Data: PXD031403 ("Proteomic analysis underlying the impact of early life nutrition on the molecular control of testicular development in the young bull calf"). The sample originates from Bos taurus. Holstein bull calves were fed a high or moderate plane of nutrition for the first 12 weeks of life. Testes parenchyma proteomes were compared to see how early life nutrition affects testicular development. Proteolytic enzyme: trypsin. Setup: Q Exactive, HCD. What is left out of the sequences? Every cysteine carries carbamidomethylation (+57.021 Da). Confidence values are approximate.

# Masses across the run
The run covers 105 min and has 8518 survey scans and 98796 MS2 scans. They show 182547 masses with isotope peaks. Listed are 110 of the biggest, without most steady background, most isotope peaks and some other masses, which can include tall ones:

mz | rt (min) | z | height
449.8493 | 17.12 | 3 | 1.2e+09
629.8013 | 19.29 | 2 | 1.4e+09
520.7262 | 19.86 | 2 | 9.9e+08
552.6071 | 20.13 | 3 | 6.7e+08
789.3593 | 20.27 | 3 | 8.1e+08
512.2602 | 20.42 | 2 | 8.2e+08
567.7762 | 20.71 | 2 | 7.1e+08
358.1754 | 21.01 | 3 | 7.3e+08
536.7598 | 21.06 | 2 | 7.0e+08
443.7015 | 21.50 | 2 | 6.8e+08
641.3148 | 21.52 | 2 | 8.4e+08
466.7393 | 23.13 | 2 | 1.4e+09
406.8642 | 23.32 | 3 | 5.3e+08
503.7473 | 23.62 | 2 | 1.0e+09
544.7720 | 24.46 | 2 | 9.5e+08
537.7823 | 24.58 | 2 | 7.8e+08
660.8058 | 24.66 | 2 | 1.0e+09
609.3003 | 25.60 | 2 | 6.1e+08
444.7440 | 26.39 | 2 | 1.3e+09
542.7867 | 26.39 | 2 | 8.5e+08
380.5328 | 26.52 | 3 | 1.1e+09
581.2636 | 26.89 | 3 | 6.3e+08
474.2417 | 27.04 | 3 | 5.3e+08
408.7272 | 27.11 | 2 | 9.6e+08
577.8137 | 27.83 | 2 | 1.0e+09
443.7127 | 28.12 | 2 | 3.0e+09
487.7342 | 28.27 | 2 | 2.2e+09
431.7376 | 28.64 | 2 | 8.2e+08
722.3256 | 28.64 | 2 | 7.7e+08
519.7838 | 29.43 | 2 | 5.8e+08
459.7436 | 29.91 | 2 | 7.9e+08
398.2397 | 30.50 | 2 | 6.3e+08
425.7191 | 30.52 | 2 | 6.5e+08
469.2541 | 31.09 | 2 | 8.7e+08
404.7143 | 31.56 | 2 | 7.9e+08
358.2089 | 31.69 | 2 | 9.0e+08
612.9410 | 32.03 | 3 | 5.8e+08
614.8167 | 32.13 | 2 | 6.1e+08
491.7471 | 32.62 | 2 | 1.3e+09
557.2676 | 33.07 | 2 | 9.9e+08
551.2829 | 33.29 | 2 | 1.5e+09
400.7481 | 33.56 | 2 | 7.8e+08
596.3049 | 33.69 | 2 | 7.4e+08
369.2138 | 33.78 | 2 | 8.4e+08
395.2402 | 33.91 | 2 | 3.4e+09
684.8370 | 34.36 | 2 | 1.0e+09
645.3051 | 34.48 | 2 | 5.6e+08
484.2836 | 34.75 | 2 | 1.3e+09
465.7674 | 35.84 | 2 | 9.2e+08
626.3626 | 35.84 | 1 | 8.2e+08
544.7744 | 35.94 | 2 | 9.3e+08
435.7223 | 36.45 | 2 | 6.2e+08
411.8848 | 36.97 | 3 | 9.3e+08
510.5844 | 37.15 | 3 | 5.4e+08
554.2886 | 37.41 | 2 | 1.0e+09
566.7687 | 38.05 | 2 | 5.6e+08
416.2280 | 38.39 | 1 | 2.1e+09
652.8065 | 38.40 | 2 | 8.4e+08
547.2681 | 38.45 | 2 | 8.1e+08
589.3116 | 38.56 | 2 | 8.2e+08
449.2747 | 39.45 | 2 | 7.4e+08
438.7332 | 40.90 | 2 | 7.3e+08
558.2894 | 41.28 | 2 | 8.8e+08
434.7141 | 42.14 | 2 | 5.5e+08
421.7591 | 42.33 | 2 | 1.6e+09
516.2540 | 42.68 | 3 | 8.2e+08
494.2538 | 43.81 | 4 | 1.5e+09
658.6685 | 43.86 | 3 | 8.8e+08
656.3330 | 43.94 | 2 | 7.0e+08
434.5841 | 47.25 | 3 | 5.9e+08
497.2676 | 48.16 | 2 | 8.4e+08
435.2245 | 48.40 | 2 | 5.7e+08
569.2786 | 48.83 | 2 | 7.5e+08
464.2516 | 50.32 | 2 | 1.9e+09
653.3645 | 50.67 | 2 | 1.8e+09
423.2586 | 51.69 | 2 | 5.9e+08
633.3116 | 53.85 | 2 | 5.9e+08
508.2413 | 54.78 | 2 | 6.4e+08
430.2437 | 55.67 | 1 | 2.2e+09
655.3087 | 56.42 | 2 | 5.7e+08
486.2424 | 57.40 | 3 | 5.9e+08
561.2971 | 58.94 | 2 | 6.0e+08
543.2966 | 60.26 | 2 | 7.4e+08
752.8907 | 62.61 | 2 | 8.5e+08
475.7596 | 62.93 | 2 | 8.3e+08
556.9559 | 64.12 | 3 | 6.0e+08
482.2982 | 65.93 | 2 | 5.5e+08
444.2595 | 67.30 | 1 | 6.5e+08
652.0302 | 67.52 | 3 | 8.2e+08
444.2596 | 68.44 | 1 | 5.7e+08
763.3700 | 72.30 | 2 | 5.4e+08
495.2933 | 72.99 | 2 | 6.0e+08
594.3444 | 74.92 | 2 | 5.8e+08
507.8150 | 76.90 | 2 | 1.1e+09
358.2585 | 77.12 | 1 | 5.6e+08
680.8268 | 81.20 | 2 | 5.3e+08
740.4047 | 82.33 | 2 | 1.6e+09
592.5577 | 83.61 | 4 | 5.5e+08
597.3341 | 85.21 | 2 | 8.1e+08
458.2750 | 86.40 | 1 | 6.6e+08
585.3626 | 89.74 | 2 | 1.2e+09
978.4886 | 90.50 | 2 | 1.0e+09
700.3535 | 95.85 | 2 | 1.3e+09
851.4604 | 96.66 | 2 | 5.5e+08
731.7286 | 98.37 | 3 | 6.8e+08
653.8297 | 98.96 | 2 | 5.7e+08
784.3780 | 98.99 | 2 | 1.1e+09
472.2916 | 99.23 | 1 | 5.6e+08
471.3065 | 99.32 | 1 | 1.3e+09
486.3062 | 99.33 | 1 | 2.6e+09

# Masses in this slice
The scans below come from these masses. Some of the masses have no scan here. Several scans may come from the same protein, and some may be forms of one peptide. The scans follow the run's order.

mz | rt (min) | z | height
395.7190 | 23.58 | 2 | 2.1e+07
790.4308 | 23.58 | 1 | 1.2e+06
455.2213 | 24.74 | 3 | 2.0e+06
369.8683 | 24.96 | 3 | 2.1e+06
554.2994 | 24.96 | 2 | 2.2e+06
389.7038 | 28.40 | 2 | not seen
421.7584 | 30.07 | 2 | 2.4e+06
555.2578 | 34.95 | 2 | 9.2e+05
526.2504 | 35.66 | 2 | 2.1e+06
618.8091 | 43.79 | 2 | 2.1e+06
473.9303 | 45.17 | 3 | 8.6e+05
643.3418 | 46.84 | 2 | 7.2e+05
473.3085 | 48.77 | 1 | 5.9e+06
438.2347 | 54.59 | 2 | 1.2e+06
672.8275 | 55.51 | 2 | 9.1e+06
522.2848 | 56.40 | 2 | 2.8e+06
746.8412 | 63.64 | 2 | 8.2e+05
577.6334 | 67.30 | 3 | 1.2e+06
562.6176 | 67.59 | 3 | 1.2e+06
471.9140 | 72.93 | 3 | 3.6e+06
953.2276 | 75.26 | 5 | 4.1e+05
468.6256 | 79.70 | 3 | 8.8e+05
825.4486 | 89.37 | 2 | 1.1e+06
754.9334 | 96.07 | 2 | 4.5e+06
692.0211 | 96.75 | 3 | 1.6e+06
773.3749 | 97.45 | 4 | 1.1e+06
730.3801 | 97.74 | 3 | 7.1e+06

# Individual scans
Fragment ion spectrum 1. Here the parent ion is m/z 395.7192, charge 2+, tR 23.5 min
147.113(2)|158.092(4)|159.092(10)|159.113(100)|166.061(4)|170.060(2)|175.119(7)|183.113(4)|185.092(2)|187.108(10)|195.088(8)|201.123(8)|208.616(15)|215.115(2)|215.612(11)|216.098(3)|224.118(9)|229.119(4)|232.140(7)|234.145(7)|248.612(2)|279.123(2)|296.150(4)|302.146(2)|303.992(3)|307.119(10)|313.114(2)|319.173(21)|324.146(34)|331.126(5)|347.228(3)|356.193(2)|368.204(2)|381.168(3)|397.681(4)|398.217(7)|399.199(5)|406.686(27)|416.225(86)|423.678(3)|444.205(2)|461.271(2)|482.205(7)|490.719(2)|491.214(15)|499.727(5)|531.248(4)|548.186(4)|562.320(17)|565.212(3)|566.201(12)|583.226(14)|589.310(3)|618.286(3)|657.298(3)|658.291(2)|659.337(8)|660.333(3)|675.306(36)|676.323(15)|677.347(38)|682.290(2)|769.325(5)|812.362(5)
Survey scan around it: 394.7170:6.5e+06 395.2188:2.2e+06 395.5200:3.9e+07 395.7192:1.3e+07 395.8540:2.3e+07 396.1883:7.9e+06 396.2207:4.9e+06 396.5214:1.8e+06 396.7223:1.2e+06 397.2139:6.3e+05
Ranked matches:
#1 IDTNLSK 90%
What each peak is:
147.11,y1
201.12,a2
229.12,b2
234.15,y2
347.23,y3
444.21,b4
461.27,y4
562.32,y5
659.34,y6-H2O
677.35,y6
Further peaks fit a co-eluting peptide: SVWHGSDPSGR, charge 3, m/z 395.52; its peaks: y1 175.12, b2 187.11, y2 232.14, y3 319.17, y4 416.23, y6 618.29, y7 675.31, b7 769.33, y8 812.36

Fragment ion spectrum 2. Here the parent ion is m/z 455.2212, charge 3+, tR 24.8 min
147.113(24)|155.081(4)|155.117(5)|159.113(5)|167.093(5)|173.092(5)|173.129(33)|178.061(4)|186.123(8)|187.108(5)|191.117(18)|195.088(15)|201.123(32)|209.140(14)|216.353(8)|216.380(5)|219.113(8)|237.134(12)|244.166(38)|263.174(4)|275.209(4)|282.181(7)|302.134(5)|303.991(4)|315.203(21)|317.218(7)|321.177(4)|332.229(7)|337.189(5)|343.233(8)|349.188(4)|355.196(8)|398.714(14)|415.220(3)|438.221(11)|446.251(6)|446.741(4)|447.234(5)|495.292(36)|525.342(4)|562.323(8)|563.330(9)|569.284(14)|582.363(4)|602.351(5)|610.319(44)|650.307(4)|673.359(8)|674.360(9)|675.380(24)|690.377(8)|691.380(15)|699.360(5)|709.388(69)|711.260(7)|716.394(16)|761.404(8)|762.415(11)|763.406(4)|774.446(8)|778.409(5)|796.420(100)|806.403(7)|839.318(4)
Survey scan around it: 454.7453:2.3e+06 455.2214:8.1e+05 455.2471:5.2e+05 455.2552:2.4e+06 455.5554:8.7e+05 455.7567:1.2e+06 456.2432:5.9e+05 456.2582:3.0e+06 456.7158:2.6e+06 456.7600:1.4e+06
Ranked matches:
#1 AEDHEEAGPLPAK 90%
What each peak is:
147.11,y1
173.09,a2
201.12,y2-NH3
263.17,y5++
315.20,y3
525.34,y5
582.36,y6
711.26,b6
839.32,b8

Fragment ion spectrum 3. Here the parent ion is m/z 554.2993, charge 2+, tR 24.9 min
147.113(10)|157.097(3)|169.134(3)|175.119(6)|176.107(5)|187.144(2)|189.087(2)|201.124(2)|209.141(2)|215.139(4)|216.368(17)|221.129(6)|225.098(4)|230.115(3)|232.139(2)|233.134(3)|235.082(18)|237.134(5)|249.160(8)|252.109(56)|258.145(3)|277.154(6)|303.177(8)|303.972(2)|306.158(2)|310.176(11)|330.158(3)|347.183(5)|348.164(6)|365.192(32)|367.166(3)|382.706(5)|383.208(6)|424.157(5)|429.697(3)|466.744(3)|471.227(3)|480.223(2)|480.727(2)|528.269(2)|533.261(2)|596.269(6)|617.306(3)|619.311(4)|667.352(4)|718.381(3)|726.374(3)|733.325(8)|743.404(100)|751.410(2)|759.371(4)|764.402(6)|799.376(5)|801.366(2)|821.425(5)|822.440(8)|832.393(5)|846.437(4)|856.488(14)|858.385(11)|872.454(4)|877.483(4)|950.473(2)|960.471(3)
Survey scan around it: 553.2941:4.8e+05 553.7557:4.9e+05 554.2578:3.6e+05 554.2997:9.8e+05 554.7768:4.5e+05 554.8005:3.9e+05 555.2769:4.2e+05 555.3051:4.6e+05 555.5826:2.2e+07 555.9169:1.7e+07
Ranked matches:
#1 NHIPITEQR 99%
What each peak is:
175.12,y1
187.14,int IT-CO
215.14,int IT
235.08,b2-NH3
252.11,b2
303.18,y2
347.18,b3-H2O
348.16,b3-NH3
365.19,b3
726.37,y6-NH3
743.40,y6
856.49,y7

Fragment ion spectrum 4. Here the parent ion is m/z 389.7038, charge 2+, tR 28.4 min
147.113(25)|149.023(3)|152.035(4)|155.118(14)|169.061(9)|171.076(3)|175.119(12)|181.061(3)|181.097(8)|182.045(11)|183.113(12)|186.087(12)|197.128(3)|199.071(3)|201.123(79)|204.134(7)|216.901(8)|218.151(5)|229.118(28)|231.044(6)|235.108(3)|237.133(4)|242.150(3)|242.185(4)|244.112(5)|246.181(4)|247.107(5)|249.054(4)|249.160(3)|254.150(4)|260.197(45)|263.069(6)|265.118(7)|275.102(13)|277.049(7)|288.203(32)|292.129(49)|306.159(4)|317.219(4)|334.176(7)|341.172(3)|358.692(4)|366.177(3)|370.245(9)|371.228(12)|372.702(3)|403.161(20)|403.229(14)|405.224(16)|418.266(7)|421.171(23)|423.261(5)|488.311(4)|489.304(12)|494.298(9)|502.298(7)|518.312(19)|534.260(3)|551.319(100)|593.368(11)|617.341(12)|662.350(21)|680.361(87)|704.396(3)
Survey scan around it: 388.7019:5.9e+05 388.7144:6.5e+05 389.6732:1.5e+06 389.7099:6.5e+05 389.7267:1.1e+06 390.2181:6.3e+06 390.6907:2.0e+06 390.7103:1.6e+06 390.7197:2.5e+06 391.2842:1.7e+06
Ranked matches: unknown

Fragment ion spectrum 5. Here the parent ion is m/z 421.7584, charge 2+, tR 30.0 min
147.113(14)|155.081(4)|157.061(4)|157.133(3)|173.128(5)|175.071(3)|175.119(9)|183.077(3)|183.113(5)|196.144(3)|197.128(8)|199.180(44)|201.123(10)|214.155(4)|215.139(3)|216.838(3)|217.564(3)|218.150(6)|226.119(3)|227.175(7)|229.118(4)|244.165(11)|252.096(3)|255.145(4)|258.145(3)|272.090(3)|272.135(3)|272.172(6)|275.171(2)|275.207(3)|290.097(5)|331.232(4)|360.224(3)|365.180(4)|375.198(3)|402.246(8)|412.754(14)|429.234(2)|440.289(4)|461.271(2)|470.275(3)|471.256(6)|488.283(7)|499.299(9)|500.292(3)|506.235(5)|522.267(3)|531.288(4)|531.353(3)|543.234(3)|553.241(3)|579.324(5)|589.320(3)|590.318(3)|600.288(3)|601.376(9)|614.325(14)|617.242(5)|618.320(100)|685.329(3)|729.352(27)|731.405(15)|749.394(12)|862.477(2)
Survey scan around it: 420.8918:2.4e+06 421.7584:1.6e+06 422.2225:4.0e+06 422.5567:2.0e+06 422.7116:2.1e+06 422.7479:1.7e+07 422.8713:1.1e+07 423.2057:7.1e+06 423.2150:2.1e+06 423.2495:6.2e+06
Ranked matches:
#1 QLIQNVK 90%
What each peak is:
147.11,y1
214.16,a2
360.22,y3
412.75,parent-H2O++
470.28,y4-H2O
471.26,y4-NH3
488.28,y4
579.32,b5-H2O
601.38,y5

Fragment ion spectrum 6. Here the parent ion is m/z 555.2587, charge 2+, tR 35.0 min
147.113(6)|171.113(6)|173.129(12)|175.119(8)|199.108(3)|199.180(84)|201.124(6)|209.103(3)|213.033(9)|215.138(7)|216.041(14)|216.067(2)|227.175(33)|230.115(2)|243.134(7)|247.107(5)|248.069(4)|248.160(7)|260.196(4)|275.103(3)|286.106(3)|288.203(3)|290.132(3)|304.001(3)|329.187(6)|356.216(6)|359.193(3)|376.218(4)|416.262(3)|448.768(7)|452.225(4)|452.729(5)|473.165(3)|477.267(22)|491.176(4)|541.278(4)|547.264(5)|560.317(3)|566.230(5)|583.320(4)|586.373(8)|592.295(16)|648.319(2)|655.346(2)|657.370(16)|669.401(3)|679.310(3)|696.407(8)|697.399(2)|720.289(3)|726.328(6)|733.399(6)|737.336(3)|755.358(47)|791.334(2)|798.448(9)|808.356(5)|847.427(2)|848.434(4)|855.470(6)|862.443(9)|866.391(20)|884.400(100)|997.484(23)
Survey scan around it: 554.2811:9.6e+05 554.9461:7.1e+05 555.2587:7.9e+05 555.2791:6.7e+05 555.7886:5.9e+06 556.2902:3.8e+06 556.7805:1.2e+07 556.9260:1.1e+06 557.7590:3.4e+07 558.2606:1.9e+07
Ranked matches:
#1 SCEM[+15.9949]GLQLR 90%
What each peak is:
175.12,y1
248.07,b2
288.20,y2
416.26,y3
586.37,y5
669.40,y6-CH4SO
733.40,y6
798.45,y7-CH4SO
862.44,y7
Further peaks fit a co-eluting peptide: LLEYDTQTK, charge 2, m/z 555.79; its peaks: y1 147.11, b2 227.18, y2 248.16, b3 356.22, y3 376.22, y4 477.27, y5 592.30, y6 755.36, y7 884.40, y8 997.48

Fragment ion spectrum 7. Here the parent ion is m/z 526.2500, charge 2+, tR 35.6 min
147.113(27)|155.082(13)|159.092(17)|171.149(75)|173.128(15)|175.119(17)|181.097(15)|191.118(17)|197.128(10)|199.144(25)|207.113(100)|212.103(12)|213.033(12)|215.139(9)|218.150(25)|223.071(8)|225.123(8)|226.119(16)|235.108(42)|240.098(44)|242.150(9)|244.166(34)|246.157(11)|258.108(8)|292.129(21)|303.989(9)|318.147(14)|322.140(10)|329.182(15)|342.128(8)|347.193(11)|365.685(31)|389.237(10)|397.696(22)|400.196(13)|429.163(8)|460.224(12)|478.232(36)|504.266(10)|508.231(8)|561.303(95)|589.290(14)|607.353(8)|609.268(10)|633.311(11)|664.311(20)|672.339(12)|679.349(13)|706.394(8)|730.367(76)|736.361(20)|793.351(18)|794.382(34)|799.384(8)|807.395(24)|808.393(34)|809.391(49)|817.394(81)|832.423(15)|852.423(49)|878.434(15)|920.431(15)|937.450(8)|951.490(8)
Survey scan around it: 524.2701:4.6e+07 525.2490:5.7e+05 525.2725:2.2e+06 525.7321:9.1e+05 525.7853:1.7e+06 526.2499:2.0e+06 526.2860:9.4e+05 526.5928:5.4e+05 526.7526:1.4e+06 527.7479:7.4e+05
Ranked matches:
#1 AYSPEDLEK 99%
What each peak is:
147.11,y1
207.11,a2
235.11,b2
322.14,b3
342.13,int PED
365.69,y6++
389.24,y3
400.20,y7-H2O++
429.16,int SPED
504.27,y4
633.31,y5
730.37,y6
799.38,y7-H2O
817.39,y7
Further peaks fit a co-eluting peptide: EQEWMEAK, charge 2, m/z 525.73; its peaks: y2 218.15, b2 258.11, y3 347.19, y4 478.23, y5 664.31, y6 793.35

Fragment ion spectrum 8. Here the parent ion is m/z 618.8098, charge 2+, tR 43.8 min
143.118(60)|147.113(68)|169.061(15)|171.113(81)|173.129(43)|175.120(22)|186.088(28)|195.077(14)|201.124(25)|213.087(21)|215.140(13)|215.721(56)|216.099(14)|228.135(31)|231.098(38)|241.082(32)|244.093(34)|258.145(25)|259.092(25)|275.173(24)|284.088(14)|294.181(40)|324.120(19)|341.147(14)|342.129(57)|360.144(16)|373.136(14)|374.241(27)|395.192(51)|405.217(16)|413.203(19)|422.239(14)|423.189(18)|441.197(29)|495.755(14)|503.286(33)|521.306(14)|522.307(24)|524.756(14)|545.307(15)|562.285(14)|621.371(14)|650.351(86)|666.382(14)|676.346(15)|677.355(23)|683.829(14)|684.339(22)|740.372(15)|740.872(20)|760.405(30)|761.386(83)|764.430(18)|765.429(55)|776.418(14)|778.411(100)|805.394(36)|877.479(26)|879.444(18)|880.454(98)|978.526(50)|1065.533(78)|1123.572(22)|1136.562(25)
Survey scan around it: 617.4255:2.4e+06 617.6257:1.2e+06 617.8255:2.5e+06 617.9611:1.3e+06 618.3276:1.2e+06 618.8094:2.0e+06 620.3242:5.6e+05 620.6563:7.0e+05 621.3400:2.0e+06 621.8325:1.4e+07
Ranked matches:
#1 EETVQFEVQK 99%
What each peak is:
147.11,y1
231.10,a2
241.08,b2-H2O
258.15,y2-NH3
259.09,b2
275.17,y2
342.13,b3-H2O
360.14,b3
374.24,y3
441.20,b4-H2O
503.29,y4
650.35,y5
760.41,y6-H2O
761.39,y6-NH3
778.41,y6
877.48,y7
978.53,y8
Further peaks fit a co-eluting peptide: VAGQDGSVVQFK, charge 2, m/z 617.83; its peaks: b2 171.11, b3 228.14, y2 294.18, y3 422.24, y4 521.31, y7 764.43

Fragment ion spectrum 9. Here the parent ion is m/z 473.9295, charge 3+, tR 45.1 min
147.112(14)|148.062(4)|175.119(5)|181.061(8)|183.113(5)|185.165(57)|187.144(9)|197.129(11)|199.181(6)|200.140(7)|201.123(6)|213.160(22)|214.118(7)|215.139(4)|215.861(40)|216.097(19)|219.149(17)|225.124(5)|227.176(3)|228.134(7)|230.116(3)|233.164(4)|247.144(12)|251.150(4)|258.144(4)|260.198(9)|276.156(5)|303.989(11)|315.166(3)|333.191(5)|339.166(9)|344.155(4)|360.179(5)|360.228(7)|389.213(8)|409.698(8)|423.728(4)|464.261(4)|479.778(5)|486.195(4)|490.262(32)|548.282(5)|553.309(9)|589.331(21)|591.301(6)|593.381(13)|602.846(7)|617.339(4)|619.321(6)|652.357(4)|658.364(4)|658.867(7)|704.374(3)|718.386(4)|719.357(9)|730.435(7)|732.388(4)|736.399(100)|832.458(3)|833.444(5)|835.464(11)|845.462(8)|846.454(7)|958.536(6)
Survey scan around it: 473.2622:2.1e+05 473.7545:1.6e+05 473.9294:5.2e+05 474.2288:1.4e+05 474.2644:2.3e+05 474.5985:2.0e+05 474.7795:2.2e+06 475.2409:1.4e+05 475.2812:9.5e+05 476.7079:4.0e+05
Ranked matches:
#1 SQVFIDHPVHLK 99%
What each peak is:
147.11,y1
216.10,b2
260.20,y2
315.17,b3
479.78,y8++
553.31,y9++
593.38,y5
602.85,y10++
658.36,y11-NH3++
658.87,y11-NH3++ isotope
730.44,y6
845.46,y7
958.54,y8

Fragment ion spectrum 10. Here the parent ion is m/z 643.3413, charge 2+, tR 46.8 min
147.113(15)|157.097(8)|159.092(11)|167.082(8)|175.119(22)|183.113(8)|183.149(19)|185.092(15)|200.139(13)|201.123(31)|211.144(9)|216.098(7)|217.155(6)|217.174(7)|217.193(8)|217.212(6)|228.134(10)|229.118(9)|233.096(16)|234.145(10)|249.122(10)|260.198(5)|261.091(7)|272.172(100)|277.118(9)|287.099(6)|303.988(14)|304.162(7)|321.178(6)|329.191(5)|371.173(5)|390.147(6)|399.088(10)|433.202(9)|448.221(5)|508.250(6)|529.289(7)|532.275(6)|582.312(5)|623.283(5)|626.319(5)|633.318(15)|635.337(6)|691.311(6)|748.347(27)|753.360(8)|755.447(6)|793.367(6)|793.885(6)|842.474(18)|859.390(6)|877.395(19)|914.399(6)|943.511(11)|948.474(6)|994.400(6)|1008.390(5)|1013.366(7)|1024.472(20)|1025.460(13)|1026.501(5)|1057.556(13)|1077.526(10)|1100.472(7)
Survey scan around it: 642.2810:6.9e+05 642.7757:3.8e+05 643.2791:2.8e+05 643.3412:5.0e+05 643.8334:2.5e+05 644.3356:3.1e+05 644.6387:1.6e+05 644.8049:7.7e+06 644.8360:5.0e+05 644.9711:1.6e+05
Ranked matches:
#1 DLNTSLHLASSK 99%
What each peak is:
147.11,y1
201.12,a2
229.12,b2
234.15,y2
321.18,y3
529.29,y10++
626.32,b6-H2O
755.45,y7
842.47,y8
943.51,y9
948.47,b9-NH3
1057.56,y10
Further peaks fit a co-eluting peptide: EMFEDTVEER, charge 2, m/z 642.78; its peaks: y1 175.12, b2 261.09, y2 304.16, y3 433.20, y4 532.28, y5 633.32, y6 748.35, y7 877.40

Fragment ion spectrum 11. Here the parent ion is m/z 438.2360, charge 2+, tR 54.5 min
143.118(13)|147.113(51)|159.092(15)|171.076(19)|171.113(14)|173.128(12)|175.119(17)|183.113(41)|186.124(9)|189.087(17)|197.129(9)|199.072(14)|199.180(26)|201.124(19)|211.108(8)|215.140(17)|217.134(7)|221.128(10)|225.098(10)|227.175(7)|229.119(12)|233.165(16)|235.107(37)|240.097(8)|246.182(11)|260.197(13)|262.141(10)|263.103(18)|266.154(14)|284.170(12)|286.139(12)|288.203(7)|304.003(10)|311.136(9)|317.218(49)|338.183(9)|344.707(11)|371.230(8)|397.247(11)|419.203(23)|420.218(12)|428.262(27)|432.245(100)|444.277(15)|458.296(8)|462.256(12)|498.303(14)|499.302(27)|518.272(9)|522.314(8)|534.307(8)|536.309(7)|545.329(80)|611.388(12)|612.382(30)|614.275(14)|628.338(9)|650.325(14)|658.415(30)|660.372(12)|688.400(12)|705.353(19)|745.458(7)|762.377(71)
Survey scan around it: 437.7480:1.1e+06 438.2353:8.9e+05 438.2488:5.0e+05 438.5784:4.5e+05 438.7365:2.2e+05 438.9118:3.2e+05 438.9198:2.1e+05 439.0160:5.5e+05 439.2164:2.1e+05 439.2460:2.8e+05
Ranked matches:
#1 LGGWSLDK 99%
What each peak is:
143.12,a2
147.11,y1
159.09,imm W
171.11,b2
262.14,y2
462.26,y4
705.35,y6
762.38,y7
Further peaks fit a co-eluting peptide: ESLIDGIK, charge 2, m/z 437.75; its peaks: y2 260.20, y3 317.22, y4 432.25, y5 545.33, y6 658.42

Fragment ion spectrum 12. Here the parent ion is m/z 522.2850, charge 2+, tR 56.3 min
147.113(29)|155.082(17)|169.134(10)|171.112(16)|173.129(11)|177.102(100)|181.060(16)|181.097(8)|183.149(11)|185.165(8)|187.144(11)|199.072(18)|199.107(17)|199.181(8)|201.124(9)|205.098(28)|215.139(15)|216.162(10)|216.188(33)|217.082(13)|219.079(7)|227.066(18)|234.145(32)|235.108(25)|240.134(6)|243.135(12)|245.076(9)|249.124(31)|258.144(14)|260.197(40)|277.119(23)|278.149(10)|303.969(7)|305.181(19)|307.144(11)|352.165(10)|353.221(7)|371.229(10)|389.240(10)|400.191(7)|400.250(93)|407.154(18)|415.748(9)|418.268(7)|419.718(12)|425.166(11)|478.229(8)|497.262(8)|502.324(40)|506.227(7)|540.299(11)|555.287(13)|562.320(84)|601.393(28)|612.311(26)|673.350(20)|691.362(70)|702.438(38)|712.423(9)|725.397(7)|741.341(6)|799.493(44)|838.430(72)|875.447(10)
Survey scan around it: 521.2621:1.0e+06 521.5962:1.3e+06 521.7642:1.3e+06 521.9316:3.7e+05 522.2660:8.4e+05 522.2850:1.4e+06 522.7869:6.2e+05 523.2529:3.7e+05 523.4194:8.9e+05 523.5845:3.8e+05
Ranked matches:
#1 EDPTVLELK 99%
What each peak is:
147.11,y1
217.08,a2
227.07,b2-H2O
245.08,b2
260.20,y2
371.23,y3-H2O
389.24,y3
400.25,y7++
425.17,b4-H2O
502.32,y4
601.39,y5
702.44,y6
799.49,y7
Further peaks fit a co-eluting peptide: GFFEGSIASK, charge 2, m/z 521.76; its peaks: b2 205.10, y2 234.15, y3 305.18, b3 352.17, y4 418.27, y6 562.32, y7 691.36, y8 838.43

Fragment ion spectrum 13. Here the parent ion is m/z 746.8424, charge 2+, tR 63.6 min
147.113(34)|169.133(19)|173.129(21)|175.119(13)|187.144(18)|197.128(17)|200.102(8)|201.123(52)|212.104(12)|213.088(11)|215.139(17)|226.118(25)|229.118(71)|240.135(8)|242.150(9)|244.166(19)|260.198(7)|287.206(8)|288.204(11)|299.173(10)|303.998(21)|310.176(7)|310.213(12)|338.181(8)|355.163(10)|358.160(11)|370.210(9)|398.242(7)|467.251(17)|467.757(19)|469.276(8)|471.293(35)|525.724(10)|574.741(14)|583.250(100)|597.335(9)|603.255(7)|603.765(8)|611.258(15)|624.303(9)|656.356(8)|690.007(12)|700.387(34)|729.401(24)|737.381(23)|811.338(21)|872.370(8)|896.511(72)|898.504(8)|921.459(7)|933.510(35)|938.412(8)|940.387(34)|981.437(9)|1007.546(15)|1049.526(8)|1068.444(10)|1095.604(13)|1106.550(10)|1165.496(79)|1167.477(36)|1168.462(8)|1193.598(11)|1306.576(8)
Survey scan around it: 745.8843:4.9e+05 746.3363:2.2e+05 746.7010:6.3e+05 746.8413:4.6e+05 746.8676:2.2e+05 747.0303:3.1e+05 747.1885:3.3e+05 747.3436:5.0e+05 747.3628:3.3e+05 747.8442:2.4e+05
Ranked matches:
#1 DLVPQEAEEFCR 99%
What each peak is:
175.12,y1
201.12,a2
229.12,b2
310.18,b3-H2O
310.21,int LVP
355.16,int PQE
525.72,y8-H2O++
574.74,y9-NH3++
583.25,y9++
611.26,y4
811.34,y6
940.39,y7
1068.44,y8
1165.50,y9

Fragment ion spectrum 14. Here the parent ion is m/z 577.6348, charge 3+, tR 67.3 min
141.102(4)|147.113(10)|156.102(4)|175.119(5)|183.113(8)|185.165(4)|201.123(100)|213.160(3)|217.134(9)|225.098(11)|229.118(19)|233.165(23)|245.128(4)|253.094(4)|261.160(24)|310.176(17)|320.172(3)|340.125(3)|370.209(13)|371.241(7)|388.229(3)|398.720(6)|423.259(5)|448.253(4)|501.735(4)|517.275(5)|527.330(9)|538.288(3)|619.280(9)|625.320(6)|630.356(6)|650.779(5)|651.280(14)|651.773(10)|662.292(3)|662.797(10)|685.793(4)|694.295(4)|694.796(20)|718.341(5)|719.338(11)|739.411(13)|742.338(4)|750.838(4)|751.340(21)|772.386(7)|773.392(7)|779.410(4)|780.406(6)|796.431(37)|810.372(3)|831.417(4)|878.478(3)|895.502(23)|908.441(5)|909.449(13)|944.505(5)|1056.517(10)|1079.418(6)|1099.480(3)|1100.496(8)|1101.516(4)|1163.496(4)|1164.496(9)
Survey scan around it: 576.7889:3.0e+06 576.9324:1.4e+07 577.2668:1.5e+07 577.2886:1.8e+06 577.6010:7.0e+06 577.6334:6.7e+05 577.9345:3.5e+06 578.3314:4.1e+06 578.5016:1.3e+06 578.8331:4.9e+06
Ranked matches:
#1 LHEDHLEQVLEAAAR 90%
What each peak is:
175.12,y1
388.23,y4
501.74,b8++
517.28,y5
630.36,y6
Further peaks fit a co-eluting peptide: DLISHDEM[+15.9949]FSDIYK, charge 3, m/z 576.93; its peaks: y1 147.11, b2 229.12, y2 310.18, y3 423.26, y4 538.29, y5 625.32, y6 772.39, y9 1163.50

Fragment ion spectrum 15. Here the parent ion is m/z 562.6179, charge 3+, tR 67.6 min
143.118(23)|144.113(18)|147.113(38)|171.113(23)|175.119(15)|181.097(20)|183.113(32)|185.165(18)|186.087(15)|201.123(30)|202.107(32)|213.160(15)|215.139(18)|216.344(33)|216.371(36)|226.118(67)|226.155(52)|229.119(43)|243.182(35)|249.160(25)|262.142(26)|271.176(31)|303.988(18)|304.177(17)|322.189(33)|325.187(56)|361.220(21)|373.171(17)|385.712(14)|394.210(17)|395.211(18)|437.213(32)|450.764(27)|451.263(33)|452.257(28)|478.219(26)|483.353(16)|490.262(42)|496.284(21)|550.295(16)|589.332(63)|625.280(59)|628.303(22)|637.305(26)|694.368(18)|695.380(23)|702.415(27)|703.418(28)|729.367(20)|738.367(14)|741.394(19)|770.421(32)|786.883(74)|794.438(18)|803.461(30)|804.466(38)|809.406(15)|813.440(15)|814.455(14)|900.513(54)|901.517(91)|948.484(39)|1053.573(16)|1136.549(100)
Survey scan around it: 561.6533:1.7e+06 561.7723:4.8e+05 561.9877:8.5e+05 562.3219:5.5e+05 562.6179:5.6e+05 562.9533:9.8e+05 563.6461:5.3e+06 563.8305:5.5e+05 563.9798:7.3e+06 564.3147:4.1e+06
Ranked matches:
#1 LDAIHPTEAIFSEDK 99%
What each peak is:
147.11,y1
201.12,a2
229.12,b2
262.14,y2
322.19,int AIH
373.17,y3-H2O
437.21,int DAIH
478.22,y4
550.30,b5
625.28,y5
628.30,y11-H2O++
637.31,y11++
729.37,y13++
738.37,y6
786.88,y14++
809.41,y7
948.48,b9
1136.55,y10

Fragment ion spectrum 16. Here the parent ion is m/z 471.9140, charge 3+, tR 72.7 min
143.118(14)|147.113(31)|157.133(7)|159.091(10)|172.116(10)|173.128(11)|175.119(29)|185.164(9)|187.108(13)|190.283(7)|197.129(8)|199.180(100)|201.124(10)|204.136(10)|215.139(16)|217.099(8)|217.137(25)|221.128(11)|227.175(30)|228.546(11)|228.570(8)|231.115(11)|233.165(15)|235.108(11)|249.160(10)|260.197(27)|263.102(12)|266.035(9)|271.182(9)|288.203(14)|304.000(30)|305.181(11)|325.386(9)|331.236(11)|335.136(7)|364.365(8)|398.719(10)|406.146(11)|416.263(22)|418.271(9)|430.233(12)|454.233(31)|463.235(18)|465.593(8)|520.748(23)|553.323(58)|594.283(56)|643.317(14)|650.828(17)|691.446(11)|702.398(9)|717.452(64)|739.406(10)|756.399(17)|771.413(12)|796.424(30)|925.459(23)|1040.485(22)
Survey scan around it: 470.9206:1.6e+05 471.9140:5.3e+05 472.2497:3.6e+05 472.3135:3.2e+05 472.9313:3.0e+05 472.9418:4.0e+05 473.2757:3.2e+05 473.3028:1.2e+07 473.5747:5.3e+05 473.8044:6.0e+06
Ranked matches:
#1 ILFDEGWHQIR 99%
What each peak is:
159.09,imm W
175.12,y1
199.18,a2
227.18,b2
235.11,int FD-CO
263.10,int FD
288.20,y2
398.72,y6++
416.26,y3
454.23,y7-H2O++
463.24,y7++
520.75,y8++
553.32,y4
594.28,y9++
650.83,y10++
739.41,y5
796.42,y6
925.46,y7
1040.49,y8

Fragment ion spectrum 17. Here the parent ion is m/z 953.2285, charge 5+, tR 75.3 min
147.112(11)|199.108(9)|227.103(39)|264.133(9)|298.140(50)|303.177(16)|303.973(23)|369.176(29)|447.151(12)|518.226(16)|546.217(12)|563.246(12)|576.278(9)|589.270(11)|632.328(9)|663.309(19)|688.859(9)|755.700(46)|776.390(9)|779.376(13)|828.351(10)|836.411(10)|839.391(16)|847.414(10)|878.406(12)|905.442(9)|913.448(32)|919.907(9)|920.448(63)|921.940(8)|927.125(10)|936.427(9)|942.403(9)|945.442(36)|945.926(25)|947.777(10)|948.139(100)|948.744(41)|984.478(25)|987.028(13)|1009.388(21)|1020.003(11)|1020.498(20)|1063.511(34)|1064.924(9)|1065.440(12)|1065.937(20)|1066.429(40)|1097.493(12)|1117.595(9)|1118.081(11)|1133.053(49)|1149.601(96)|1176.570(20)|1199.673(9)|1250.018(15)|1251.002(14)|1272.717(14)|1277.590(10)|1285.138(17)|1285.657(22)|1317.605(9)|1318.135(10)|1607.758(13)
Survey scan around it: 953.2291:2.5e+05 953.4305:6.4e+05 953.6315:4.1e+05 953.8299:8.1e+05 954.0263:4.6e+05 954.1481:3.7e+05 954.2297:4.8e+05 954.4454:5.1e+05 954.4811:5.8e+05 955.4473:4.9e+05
Ranked matches: unidentified

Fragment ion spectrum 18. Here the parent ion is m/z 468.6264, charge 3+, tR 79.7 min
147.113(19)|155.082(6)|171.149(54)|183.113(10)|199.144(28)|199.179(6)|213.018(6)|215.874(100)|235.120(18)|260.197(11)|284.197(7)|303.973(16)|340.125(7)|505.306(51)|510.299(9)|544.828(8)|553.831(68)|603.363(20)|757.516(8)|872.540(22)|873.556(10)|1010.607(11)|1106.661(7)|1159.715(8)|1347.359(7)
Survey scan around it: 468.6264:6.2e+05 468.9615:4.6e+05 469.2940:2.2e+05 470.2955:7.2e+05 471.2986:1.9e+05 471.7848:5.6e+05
Ranked matches:
#1 VVVPHDVALTILK 99%
What each peak is:
147.11,y1
171.15,a2
199.14,b2
235.12,int PH
260.20,y2
284.20,int VAL
505.31,y9++
544.83,y10-H2O++
553.83,y10++
603.36,y11++
757.52,y7
872.54,y8
1106.66,y10

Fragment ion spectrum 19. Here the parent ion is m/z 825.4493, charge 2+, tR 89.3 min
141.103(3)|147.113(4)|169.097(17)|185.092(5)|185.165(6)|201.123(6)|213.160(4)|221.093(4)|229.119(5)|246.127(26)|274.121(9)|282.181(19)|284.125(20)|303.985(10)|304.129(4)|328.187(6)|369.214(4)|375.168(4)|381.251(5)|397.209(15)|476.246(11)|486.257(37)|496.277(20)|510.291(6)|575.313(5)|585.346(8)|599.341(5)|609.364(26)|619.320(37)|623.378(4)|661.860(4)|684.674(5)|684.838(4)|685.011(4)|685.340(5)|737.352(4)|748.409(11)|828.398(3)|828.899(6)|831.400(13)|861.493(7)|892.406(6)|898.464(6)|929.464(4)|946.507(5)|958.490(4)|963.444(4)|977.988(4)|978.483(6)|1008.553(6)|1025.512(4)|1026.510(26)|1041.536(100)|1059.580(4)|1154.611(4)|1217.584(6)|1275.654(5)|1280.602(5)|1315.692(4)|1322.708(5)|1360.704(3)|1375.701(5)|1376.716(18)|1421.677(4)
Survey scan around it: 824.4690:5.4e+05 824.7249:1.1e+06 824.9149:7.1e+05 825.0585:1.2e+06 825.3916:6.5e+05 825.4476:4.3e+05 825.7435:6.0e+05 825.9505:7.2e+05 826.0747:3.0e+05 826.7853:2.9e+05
Ranked matches:
#1 VLDPAIPIPDPYSPR 90%
What each peak is:
185.17,a2
213.16,b2
282.18,int PAI
284.13,int DPA
328.19,b3
397.21,int LDPA
496.28,b5
609.36,b6
619.32,y5
661.86,y12++
831.40,y7
1041.54,y9
1154.61,y10
1322.71,y12
1360.70,b13-H2O
Further peaks fit a co-eluting peptide: CITDTLQELVNQSK, charge 2, m/z 824.91; its peaks: y1 147.11, b2 274.12, b3 375.17, y4 476.25, y5 575.31, y12 1375.70

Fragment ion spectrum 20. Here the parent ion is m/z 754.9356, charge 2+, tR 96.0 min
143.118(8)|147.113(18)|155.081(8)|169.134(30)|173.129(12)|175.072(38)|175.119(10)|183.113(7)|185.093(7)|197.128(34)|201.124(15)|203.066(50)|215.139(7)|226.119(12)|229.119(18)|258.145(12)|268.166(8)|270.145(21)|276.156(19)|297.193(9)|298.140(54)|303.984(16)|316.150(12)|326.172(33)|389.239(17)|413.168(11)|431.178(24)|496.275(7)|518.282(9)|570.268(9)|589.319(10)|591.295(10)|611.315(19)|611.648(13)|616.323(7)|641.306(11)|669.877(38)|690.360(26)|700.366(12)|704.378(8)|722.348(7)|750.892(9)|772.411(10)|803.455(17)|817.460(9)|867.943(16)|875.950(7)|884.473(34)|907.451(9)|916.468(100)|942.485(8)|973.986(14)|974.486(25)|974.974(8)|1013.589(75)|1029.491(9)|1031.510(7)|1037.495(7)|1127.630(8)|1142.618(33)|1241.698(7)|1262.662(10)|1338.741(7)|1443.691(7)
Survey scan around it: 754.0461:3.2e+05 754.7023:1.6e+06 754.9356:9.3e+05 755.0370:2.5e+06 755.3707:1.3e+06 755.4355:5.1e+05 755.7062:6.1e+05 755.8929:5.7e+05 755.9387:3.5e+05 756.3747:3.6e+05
Ranked matches:
#1 GLPVEPVLLSDELK 90%
#2 GLPVEPVLLSDLEK 10%
What each peak is under the best match:
143.12,a2
147.11,y1
268.17,b3
298.14,int LSD-H2O
316.15,int LSD
326.17,int PVE
389.24,y3
496.28,b5
591.30,y5
669.88,y12++
704.38,y6
817.46,y7
1013.59,y9
1142.62,y10
1241.70,y11
1338.74,y12

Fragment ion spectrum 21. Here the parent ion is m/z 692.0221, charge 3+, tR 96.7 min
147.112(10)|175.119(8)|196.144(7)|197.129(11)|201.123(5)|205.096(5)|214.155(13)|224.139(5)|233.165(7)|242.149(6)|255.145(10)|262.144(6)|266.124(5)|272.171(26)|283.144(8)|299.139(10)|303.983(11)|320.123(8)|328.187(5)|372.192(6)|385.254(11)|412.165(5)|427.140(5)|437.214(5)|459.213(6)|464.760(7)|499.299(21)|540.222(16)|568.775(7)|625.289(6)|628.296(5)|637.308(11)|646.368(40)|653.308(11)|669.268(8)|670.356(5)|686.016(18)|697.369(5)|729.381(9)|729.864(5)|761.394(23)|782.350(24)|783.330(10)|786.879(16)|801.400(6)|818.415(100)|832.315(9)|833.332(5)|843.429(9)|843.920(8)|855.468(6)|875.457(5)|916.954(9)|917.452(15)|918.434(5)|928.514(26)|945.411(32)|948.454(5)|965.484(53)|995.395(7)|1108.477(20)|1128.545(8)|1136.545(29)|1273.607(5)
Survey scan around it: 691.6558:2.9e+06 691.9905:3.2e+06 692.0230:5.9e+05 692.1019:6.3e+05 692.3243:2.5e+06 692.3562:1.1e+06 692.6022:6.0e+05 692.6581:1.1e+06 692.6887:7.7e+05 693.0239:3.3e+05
Relative to scan 15, the neutral mass is about 388.21 Da heavier. Recurring here: scan 15's y1, y2, y5, y10, y11++ and y14++.
Ranked matches:
#1 QLFLDAIHPTEAIFSEDK 99%
What each peak is:
147.11,y1
214.16,a2
224.14,b2-H2O
242.15,b2
262.14,y2
372.19,b3-NH3
437.21,int DAIH
568.78,y10++
625.29,y5
628.30,y11-H2O++
637.31,y11++
670.36,b6-H2O
686.02,parent-H2O+++
786.88,y14++
843.43,y15++
916.95,y16++
917.45,y16++ isotope
1136.55,y10
1273.61,y11

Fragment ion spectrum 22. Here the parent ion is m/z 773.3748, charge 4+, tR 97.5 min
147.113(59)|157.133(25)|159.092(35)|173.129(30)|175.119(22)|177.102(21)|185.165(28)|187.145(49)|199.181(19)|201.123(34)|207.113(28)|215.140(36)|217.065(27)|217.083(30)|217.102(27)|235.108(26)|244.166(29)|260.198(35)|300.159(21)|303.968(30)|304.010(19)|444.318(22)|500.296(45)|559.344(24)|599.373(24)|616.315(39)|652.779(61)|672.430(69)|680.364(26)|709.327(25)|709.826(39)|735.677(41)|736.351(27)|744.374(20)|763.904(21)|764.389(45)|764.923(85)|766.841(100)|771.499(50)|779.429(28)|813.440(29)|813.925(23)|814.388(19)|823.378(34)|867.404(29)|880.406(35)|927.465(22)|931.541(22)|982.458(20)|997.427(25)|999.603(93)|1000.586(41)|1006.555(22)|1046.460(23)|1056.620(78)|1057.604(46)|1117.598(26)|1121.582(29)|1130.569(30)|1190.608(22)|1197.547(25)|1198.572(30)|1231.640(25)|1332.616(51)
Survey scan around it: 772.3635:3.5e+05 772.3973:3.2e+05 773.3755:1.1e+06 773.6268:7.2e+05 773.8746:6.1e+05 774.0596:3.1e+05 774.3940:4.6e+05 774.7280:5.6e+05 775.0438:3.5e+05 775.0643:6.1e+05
Ranked matches:
#1 TGDKPHM[+15.9949]QTYEIDLNNCGPMVLDALIK selected as M+1 75%
#2 TGDKP[+15.9949]HMQTYEIDLNNCGPMVLDALIK selected as M+1 20%
What each peak is under the best match:
147.11,y1
187.15,y3++
260.20,y2
300.16,int LDA
444.32,y4
500.30,y9++
559.34,y5
652.78,b11++
672.43,y6
709.33,b12++
709.83,b12++ isotope
766.84,b13++
771.50,y7
814.39,b14-H2O++
823.38,b14++
880.41,b15++
999.60,y9
1056.62,y10

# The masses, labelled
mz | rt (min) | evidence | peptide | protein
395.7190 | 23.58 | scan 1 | IDTNLSK | SDHB
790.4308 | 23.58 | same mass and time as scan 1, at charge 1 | IDTNLSK | SDHB
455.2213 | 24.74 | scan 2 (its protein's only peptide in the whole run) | AEDHEEAGPLPAK | TMEM59 (rests on one peptide)
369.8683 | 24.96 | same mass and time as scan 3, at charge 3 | NHIPITEQR | GEMIN6
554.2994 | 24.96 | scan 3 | NHIPITEQR | GEMIN6
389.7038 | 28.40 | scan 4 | unknown | -
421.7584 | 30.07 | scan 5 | QLIQNVK | LAMB2
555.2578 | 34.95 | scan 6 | SCEM[+15.9949]GLQLR | EXOSC4
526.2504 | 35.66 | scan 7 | AYSPEDLEK | GEMIN6
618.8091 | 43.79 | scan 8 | EETVQFEVQK | COL21A1
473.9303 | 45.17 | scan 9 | SQVFIDHPVHLK | TENM4
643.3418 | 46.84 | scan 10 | DLNTSLHLASSK | ANKRD44
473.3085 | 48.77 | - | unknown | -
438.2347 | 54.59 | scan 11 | LGGWSLDK | TENM4
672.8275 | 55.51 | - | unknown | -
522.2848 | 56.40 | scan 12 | EDPTVLELK | PON1
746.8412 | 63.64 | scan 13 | DLVPQEAEEFCR | TENM4
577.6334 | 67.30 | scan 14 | LHEDHLEQVLEAAAR | EXOSC4
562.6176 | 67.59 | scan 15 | LDAIHPTEAIFSEDK | BBX
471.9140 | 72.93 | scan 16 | ILFDEGWHQIR | COL21A1
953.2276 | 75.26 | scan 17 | unknown | -
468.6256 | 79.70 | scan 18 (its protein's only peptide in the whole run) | VVVPHDVALTILK | HSPA12B (rests on one peptide)
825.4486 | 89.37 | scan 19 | VLDPAIPIPDPYSPR | LAMB2
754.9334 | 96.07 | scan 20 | GLPVEPVLLSDELK | MVD
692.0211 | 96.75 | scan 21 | QLFLDAIHPTEAIFSEDK | BBX
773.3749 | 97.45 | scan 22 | TGDKPHM[+15.9949]QTYEIDLNNCGPMVLDALIK selected as M+1 (site uncertain) | SDHB
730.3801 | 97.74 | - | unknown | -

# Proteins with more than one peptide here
- Scans 1 and 22: 2 peptides of Succinate dehydrogenase [ubiquinone] iron-sulfur subunit, mitochondrial (SDHB, Q3T189). These scans cover residues 52-78 and 117-123 of its 280 residues.
- Scans 3 and 7: 2 peptides of Gem-associated protein 6 (GEMIN6, Q2KHW8). These scans cover residues 92-100 and 112-120 of its 166 residues.
- Scans 5 and 19: 2 peptides of Laminin subunit beta-2 (LAMB2, E1BDK6). These scans cover residues 225-239 and 1518-1524 of its 1802 residues.
- Scans 6 and 14: 2 peptides of Exosome complex component RRP41 (EXOSC4, Q7YRA3). These scans cover residues 96-104 and 205-219 of its 245 residues.
- Scans 8 and 16: 2 peptides of Collagen alpha-1(XXI) chain (COL21A1, E1BHG5). These scans cover residues 343-353 and 396-405 of its 921 residues.
- Scans 9, 11 and 13: 3 peptides of Teneurin-4 (TENM4, A0A3Q1N0V2). These scans cover residues 87-98, 549-560 and 1254-1261 of its 2848 residues.
- Scans 15 and 21: 2 peptides of HMG box transcription factor BBX (BBX, F1MYS0). These scans cover residues 775-792 of its 942 residues.